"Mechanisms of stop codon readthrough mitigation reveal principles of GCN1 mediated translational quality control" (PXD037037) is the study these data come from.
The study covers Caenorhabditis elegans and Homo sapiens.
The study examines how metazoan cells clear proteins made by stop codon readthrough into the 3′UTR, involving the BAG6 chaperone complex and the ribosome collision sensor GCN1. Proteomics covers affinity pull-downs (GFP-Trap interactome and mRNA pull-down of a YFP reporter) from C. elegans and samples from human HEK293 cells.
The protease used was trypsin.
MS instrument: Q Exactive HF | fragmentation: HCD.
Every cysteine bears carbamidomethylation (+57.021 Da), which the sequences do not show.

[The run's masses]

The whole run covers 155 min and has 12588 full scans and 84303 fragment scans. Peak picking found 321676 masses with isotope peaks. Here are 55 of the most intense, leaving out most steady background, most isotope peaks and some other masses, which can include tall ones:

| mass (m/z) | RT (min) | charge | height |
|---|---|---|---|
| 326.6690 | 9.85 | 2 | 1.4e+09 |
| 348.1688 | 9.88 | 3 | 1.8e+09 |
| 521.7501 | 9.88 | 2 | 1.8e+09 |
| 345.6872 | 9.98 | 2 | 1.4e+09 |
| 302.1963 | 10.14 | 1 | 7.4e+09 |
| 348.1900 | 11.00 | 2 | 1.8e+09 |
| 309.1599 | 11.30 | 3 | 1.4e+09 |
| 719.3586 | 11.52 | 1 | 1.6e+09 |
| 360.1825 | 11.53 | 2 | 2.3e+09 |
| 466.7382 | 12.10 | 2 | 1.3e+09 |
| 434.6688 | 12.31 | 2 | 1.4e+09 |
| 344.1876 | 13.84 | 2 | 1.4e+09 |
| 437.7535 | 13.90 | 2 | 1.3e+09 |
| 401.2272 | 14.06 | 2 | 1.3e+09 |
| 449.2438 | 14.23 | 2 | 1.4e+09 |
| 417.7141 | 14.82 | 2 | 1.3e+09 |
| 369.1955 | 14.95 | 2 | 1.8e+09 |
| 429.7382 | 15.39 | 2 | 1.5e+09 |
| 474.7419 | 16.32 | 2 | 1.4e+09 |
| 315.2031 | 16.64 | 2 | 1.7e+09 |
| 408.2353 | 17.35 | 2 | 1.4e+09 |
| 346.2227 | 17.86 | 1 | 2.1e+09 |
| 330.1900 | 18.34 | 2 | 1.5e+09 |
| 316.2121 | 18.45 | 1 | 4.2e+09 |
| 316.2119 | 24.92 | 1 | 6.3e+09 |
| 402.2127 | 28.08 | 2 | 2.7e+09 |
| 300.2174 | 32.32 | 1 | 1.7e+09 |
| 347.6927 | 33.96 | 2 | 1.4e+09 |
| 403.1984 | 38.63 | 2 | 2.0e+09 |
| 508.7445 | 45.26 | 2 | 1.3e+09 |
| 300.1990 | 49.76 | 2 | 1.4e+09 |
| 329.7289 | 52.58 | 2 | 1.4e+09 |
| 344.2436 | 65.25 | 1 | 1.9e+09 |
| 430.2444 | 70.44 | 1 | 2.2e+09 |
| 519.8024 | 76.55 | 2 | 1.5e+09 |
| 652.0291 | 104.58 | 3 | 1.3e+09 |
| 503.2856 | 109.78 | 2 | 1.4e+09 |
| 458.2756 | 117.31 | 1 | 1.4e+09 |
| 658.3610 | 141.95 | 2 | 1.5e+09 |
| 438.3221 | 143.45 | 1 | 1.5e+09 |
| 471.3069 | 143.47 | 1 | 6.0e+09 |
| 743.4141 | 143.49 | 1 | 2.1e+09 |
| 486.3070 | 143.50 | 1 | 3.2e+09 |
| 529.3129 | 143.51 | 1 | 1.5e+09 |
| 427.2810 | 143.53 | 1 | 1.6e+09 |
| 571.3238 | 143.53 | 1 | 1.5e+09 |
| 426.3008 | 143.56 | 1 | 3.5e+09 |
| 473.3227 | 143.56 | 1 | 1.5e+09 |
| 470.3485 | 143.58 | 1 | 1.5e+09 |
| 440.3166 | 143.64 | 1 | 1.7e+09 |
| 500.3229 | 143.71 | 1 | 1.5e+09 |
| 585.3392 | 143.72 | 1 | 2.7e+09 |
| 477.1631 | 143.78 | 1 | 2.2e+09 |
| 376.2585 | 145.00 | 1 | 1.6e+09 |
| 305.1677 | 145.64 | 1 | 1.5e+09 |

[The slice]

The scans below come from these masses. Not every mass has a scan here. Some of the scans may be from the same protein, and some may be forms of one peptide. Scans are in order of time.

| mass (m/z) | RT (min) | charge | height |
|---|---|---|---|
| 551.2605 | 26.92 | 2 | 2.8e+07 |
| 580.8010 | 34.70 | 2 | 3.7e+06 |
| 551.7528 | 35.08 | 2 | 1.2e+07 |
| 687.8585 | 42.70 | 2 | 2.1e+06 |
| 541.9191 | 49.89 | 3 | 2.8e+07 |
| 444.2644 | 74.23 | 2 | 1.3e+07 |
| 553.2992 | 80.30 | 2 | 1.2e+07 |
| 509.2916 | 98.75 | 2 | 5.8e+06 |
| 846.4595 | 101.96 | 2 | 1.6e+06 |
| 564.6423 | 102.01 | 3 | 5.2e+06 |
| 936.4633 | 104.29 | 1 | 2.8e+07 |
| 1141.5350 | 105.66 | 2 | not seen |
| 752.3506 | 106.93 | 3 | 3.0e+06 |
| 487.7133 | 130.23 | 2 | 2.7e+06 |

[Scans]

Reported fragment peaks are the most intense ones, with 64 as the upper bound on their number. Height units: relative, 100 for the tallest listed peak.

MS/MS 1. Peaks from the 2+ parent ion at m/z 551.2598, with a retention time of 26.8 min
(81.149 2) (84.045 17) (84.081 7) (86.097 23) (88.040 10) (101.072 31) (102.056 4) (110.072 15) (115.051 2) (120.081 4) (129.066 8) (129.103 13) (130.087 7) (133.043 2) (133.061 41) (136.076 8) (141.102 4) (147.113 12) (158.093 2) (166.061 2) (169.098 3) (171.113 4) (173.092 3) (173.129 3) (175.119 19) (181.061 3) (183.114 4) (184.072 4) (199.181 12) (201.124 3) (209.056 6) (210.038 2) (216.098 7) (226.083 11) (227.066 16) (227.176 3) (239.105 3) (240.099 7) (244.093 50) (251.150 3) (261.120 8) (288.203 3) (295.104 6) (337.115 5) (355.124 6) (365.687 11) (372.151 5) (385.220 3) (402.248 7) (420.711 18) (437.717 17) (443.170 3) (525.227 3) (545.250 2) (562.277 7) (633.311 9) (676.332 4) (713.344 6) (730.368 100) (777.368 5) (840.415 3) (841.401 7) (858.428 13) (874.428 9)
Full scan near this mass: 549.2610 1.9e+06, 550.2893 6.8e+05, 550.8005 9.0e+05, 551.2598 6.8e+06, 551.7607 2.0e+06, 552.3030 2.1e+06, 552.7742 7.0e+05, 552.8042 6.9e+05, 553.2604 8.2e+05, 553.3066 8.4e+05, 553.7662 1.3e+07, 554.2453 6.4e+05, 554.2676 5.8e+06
Labelled peaks: 84.045 immonium Q-NH3 | 86.097 immonium L/I | 88.040 a1 | 101.072 immonium Q | 133.043 immonium C(cam) | 141.102 int. PA-CO | 158.093 y1-NH3 | 169.098 int. PA | 175.119 y1 | 216.098 a2 | 226.083 b2-H2O | 227.066 b2-NH3 | 244.093 b2 | 288.203 y2 | 355.124 b3-NH3 | 365.687 y6++ | 372.151 b3 | 385.220 y3-NH3 | 402.248 y3 | 443.170 int. PACN | 545.250 y4-NH3 | 562.277 y4 | 633.311 y5 | 713.344 y6-NH3 | 730.368 y6 | 841.401 y7-NH3 | 858.428 y7
Plausible peptides: {"DQQPACNLR": "almost certain"}
From: Uncharacterized protein (C48E7.1, O02082)

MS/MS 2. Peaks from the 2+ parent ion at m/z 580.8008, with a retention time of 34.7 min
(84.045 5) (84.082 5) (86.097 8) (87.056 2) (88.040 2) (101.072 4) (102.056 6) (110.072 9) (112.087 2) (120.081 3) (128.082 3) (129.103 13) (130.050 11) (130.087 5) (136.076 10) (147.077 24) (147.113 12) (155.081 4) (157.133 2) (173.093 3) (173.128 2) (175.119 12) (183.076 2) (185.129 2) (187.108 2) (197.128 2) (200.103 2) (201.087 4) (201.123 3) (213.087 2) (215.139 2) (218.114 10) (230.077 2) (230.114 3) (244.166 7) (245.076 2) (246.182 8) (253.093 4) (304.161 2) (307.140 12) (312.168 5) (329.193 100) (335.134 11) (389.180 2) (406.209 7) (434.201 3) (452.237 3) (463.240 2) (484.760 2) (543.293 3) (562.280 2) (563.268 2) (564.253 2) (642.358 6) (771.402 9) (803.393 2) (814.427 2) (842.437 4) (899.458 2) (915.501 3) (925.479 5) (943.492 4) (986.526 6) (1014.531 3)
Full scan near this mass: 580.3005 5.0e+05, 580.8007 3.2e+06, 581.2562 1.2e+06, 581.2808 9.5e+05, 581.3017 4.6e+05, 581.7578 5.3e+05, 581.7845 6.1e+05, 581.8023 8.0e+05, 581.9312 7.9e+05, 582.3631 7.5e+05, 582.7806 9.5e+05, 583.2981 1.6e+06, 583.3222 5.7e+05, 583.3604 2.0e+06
Labelled peaks: 84.045 immonium E-H2O | 86.097 immonium L/I | 88.040 immonium D | 101.072 immonium Q | 102.056 immonium E | 112.087 immonium R-NH3 | 175.119 y1 | 230.114 b3 | 642.358 b7 | 771.402 b8 | 842.437 y7-H2O | 899.458 b9
Plausible peptides: {"SAAALIDEQSR": "less likely", "ASEAERVAAEK": "less likely"}
The fragments do not clearly separate these candidates.
From: ARID domain-containing protein (let-526, J7SA49), if the peptide is right

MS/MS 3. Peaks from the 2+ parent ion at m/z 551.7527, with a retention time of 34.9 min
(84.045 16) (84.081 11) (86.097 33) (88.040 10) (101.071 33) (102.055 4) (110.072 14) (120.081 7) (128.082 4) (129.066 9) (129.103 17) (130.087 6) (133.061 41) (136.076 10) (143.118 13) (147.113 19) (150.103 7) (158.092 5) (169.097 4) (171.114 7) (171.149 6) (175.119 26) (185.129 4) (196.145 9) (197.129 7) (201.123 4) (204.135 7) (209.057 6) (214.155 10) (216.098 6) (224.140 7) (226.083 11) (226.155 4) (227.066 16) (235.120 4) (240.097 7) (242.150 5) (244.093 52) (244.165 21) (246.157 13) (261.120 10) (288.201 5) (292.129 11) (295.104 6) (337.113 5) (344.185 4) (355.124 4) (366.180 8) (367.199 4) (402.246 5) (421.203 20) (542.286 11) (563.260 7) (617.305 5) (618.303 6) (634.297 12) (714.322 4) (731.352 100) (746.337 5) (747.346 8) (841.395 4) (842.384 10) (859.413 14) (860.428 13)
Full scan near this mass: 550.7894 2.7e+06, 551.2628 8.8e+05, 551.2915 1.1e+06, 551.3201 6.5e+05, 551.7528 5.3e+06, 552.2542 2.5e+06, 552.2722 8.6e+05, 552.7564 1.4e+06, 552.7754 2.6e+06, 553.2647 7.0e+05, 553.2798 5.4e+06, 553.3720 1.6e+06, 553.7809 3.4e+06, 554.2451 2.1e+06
Compared with scan 1, this peptide measures about 0.99 Da heavier. Shared peaks include that scan's b2, y1 and y2. Moved by the same mass, divided by the ion's charge: scan 1's y4 to 563.260, y5 to 634.297, y6 to 731.352, y6++ to 366.180, y7 to 859.413.
Labelled peaks: 84.045 immonium Q-NH3 | 86.097 immonium L/I | 88.040 a1 | 101.071 immonium Q | 158.092 y1-NH3 | 169.097 int. PA | 175.119 y1 | 216.098 a2 | 226.083 b2-H2O | 227.066 b2-NH3 | 244.093 b2 | 288.201 y2 | 355.124 b3-NH3 | 366.180 y6++ | 563.260 y4 | 634.297 y5 | 714.322 y6-NH3 | 731.352 y6 | 842.384 y7-NH3 | 859.413 y7
Plausible peptides: {"DQQPACN[Deamidated]LR": "highly likely"}
From: Uncharacterized protein (C48E7.1, O02082)

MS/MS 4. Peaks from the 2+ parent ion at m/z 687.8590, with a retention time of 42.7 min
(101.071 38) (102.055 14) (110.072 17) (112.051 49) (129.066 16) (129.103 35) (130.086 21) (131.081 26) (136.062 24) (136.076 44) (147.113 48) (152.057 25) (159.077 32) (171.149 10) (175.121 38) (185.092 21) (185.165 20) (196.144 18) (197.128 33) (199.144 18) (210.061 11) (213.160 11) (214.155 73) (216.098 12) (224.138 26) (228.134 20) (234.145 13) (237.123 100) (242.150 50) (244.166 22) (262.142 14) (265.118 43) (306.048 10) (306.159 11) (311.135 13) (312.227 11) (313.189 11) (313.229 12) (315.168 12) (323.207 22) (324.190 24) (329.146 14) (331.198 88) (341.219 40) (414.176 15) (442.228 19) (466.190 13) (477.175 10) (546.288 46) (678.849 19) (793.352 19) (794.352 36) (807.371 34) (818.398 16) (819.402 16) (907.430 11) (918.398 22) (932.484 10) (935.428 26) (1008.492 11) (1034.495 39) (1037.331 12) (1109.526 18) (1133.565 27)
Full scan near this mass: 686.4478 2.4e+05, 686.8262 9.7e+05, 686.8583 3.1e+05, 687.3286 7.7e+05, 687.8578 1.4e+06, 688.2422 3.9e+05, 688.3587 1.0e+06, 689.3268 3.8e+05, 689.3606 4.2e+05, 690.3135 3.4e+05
Labelled peaks: 101.071 a1 | 129.103 y1-H2O | 130.086 y1-NH3 | 147.113 y1 | 171.149 int. VV-CO | 185.092 int. PS | 185.165 int. LV-CO | 199.144 int. VV | 213.160 int. LV | 214.155 a2 | 216.098 int. SQ | 224.138 b2-H2O | 228.134 int. VQ | 234.145 y2 | 242.150 b2 | 312.227 int. LVV | 313.189 y3-H2O | 315.168 y6-H2O++ | 323.207 b3-H2O | 324.190 b3-NH3 | 331.198 y3 | 341.219 b3 | 442.228 y4-NH3 | 477.175 int. QCTS | 546.288 y5 | 678.849 parent-H2O++ | 807.371 y7 | 918.398 y8-NH3 | 935.428 y8 | 1034.495 y9 | 1133.565 y10
Plausible peptides: {"QLVVQCTSQPSK": "almost certain"}
From: Kynurenine 3-monooxygenase (kmo-1, Q21795)

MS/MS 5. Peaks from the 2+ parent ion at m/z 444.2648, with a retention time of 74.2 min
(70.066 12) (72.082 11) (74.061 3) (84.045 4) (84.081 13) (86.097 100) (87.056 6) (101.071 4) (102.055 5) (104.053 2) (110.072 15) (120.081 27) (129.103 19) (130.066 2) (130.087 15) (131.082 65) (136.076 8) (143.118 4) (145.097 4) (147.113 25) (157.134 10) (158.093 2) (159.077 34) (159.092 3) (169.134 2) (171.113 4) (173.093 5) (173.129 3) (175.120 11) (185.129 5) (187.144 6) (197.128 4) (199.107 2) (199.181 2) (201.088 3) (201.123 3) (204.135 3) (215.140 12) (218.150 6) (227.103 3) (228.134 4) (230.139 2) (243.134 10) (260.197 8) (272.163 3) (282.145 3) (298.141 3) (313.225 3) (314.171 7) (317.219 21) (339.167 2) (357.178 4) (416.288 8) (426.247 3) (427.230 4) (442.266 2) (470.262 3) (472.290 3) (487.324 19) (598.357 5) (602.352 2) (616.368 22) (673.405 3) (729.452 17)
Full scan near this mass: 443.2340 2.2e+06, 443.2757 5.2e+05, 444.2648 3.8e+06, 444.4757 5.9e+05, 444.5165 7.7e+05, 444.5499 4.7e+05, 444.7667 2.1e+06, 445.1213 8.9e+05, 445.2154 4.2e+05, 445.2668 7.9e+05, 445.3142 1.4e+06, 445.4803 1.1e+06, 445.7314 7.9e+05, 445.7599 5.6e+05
Labelled peaks: 72.082 immonium V | 84.045 immonium E-H2O | 84.081 immonium K-NH3 | 86.097 immonium L/I | 102.055 immonium E | 129.103 y1-H2O | 130.087 y1-NH3 | 131.082 a2 | 143.118 int. AV-CO | 147.113 y1 | 157.134 int. AL-CO | 159.077 b2 | 171.113 int. AV | 173.093 int. EA-CO | 185.129 int. AL | 201.088 int. EA | 215.140 int. LE-CO | 228.134 int. AVG | 243.134 int. LE | 260.197 y2 | 272.163 b3 | 314.171 int. ALE | 317.219 y3 | 357.178 int. EAVG | 416.288 y4 | 487.324 y5 | 598.357 y6-H2O | 616.368 y6 | 729.452 y7
Plausible peptides: {"SALEAVGLK": "almost certain"}
From: Kynurenine 3-monooxygenase (kmo-1, Q21795)

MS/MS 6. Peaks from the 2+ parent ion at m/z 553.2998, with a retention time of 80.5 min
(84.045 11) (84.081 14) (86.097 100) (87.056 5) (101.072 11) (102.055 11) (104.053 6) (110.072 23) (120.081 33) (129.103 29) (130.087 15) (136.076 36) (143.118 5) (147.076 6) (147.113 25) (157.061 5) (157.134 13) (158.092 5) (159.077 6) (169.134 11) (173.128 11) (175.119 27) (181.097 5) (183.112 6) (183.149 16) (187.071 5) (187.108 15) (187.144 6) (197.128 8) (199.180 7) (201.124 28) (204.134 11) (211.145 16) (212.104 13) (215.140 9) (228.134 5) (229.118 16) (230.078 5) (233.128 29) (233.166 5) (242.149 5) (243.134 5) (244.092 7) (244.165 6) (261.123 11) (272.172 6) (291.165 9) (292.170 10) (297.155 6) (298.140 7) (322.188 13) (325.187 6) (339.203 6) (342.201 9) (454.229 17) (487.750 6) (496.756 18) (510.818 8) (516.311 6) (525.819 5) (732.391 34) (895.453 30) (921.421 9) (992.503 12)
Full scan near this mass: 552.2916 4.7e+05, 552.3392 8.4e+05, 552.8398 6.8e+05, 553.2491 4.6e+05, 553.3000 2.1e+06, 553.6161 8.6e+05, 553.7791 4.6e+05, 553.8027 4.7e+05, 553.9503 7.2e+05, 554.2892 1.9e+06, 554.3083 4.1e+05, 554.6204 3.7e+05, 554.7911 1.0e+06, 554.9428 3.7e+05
Labelled peaks: 84.045 immonium E-H2O | 86.097 immonium L/I | 102.055 immonium E | 136.076 immonium Y | 158.092 y1-NH3 | 175.119 y1 | 183.149 a2 | 211.145 b2 | 342.201 int. EVI | 487.750 y8-H2O++ | 496.756 y8++ | 516.311 y4 | 732.391 y6 | 895.453 y7 | 992.503 y8
Plausible peptides: {"IPYSEVIER": "almost certain"}
From: Kynurenine 3-monooxygenase (kmo-1, Q21795)

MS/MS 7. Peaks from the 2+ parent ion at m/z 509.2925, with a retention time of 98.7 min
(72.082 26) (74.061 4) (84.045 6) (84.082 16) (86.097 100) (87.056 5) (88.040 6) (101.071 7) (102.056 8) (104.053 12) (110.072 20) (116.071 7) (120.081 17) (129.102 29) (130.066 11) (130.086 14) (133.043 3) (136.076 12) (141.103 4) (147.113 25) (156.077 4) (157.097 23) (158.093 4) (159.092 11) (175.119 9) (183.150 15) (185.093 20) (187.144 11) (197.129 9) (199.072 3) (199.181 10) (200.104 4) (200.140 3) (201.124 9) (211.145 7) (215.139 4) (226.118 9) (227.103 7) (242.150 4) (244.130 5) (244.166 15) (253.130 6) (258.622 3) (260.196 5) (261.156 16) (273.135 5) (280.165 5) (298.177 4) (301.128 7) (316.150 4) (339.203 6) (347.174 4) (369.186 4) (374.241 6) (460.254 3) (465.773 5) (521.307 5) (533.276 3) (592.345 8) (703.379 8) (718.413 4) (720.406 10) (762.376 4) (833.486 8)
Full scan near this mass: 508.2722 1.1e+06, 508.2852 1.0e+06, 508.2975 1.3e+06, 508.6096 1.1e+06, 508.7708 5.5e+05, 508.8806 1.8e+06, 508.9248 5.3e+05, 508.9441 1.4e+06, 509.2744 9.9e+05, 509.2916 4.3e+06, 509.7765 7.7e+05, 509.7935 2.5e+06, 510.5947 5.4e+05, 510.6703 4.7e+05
Labelled peaks: 84.045 immonium Q-NH3 | 84.082 immonium K-NH3 | 86.097 immonium L/I | 87.056 immonium N | 101.071 immonium Q | 120.081 immonium F | 129.102 y1-H2O | 130.086 y1-NH3 | 147.113 y1 | 157.097 a2 | 183.150 int. PI-CO | 185.093 b2 | 200.104 int. QA | 211.145 int. PI | 242.150 int. IQ | 244.130 y2-NH3 | 261.156 y2 | 280.165 b3-H2O | 298.177 b3 | 339.203 int. PIQ | 347.174 int. QAF | 374.241 y3 | 460.254 int. IQAF | 465.773 y8++ | 521.307 y4 | 592.345 y5 | 703.379 y6-NH3 | 720.406 y6 | 833.486 y7
Plausible peptides: {"SPIQAFLNK": "almost certain"}
From: Methylmalonyl-CoA epimerase, mitochondrial (mce-1, G5EEG4)

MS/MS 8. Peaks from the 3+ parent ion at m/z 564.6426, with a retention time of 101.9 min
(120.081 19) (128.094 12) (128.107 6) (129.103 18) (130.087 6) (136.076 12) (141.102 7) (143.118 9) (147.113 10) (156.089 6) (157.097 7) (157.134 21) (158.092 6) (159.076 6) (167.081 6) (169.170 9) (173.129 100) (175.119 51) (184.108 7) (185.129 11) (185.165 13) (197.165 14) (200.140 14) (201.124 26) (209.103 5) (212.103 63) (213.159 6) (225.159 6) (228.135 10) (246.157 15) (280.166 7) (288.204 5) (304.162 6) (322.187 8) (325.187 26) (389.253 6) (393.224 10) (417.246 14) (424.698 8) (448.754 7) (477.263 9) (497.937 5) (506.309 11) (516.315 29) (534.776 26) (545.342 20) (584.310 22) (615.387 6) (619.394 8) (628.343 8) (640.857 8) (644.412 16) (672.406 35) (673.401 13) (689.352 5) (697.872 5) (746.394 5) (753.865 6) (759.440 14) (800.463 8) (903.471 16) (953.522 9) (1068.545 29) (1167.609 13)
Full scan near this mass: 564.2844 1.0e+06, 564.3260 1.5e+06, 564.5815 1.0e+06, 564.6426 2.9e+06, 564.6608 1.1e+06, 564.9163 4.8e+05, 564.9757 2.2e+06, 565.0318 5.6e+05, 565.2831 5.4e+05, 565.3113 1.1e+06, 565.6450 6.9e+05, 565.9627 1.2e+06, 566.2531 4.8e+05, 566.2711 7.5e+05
Labelled peaks: 129.103 int. VG-CO | 157.097 int. VG | 158.092 y1-NH3 | 173.129 a2 | 175.119 y1 | 184.108 int. PN-CO | 185.165 int. IV-CO | 200.140 int. NI-CO | 201.124 b2 | 212.103 int. PN | 213.159 int. IV | 228.135 int. NI | 280.166 b3-H2O | 325.187 int. PNI | 389.253 y3 | 448.754 y8++ | 477.263 y9++ | 497.937 y14+++ | 534.776 y10++ | 545.342 y5 | 584.310 y11++ | 640.857 y12++ | 644.412 y6 | 689.352 y13-NH3++ | 697.872 y13++ | 746.394 y14++ | 759.440 y7 | 953.522 y9 | 1068.545 y10 | 1167.609 y11
Plausible peptides: {"TVPNIVN[Deamidated]GHDVGVLTR": "almost certain"}
From: Intestinal acid phosphatase (pho-1, Q19076)

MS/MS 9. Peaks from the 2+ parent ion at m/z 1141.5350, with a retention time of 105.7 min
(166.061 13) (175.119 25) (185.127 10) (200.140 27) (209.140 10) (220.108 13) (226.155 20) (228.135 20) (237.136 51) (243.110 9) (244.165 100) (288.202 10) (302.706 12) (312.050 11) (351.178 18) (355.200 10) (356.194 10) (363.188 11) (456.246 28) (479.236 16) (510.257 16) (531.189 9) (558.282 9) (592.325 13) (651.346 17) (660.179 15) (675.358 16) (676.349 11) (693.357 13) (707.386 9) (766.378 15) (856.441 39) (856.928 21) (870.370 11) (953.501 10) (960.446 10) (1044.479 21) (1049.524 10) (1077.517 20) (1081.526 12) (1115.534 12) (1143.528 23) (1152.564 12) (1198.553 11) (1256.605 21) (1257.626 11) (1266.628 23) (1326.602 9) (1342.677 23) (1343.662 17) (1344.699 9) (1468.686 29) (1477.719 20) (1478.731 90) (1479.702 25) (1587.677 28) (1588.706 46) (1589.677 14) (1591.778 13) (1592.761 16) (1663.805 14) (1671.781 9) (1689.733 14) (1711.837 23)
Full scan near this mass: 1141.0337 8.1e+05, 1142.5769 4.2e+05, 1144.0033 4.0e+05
Labelled peaks: 175.119 y1 | 200.140 a2 | 228.135 b2 | 288.202 y2 | 707.386 y6 | 1081.526 y10 | 1152.564 y11 | 1477.719 y14 | 1478.731 y14 isotope | 1591.778 y15
Plausible peptides: {"NLCTEANPDLAESSAAGYQLR isolated at M+2": "about even", "NLCTEAN[Deamidated]PDLAESSAAGYQLR isolated at M+1": "less likely"}
Deamidation and a 13C precursor both add about 1 Da.
From: ARID domain-containing protein (let-526, J7SA49)

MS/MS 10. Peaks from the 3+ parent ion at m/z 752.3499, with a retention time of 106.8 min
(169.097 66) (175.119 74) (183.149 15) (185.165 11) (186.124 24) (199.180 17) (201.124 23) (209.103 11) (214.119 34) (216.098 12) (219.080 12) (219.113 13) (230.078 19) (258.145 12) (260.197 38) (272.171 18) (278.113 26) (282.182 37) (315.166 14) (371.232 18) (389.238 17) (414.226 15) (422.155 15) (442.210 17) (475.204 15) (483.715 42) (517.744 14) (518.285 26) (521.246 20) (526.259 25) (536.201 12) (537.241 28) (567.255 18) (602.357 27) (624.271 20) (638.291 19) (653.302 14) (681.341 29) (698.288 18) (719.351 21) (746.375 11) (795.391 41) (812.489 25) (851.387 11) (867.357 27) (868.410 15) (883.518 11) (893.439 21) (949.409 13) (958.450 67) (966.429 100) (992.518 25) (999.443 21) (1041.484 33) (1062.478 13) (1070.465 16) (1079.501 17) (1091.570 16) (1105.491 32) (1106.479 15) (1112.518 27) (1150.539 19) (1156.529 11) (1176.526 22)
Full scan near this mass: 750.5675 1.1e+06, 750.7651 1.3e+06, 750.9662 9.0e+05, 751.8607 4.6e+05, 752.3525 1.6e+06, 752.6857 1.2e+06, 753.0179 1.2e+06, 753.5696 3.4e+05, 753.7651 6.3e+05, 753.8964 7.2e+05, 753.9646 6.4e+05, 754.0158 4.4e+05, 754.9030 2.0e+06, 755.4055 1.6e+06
Labelled peaks: 186.124 a2 | 201.124 int. SI | 209.103 int. AH | 214.119 b2 | 219.080 int. AM[Oxidation] | 230.078 int. ND | 260.197 y2 | 278.113 int. YN | 315.166 int. SIN | 371.232 y3-H2O | 389.238 y3 | 422.155 int. YEE | 475.204 b9-NH3++ | 483.715 b9++ | 518.285 y4 | 536.201 int. NYEE | 537.241 b5 | 567.255 b11-NH3++ | 624.271 b6 | 681.341 y5 | 719.351 b7-H2O | 795.391 y6 | 851.387 b8 | 949.409 b9-NH3 | 958.450 y7 | 966.429 b9 | 1041.484 y8-CH4SO | 1062.478 b10-NH3 | 1079.501 b10 | 1105.491 y8 | 1112.518 y9-CH4SO | 1150.539 b11 | 1176.526 y9
Plausible peptides: {"VNDAHSINDLAM[Oxidation]YNYEELK": "almost certain"}
From: Kynurenine 3-monooxygenase (kmo-1, Q21795)

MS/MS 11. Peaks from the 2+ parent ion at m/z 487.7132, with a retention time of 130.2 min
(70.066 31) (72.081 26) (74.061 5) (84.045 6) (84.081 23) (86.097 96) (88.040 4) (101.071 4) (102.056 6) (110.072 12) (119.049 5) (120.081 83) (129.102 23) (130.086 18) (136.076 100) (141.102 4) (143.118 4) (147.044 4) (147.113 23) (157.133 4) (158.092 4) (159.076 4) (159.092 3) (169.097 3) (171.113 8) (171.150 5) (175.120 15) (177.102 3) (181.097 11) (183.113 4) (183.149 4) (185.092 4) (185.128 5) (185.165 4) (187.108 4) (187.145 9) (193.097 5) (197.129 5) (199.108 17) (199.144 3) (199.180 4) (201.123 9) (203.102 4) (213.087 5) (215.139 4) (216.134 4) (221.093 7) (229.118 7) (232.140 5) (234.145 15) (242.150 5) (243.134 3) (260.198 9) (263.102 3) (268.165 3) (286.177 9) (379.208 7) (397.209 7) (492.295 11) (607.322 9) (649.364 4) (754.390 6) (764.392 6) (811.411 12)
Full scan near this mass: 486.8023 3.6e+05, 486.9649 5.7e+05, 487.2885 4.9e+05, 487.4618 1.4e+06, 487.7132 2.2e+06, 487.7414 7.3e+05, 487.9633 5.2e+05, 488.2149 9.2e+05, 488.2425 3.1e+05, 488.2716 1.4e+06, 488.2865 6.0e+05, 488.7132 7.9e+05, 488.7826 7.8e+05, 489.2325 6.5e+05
Labelled peaks: nothing assigned
Plausible peptides: no reliable match

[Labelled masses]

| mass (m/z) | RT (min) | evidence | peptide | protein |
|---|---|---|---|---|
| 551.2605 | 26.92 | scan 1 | DQQPACNLR | C48E7.1 |
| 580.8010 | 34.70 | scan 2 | SAAALIDEQSR (only a guess) | let-526, if the peptide is right |
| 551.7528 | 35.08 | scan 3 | DQQPACN[Deamidated]LR | C48E7.1 |
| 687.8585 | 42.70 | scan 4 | QLVVQCTSQPSK | kmo-1 |
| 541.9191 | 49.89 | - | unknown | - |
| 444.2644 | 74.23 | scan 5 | SALEAVGLK | kmo-1 |
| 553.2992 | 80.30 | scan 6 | IPYSEVIER | kmo-1 |
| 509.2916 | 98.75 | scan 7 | SPIQAFLNK | mce-1 |
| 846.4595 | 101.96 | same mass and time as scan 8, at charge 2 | TVPNIVN[Deamidated]GHDVGVLTR | pho-1 |
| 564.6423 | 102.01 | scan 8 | TVPNIVN[Deamidated]GHDVGVLTR | pho-1 |
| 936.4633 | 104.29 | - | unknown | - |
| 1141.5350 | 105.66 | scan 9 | NLCTEANPDLAESSAAGYQLR isolated at M+2 (uncertain) | let-526 |
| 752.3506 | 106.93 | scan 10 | VNDAHSINDLAM[Oxidation]YNYEELK | kmo-1 |
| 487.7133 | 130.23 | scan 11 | unknown | - |

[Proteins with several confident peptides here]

- Scans 4, 5, 6 and 10: 4 peptides of Kynurenine 3-monooxygenase (kmo-1, Q21795). These scans cover residues 57-65, 139-150, 361-379 and 417-425 of its 461 residues.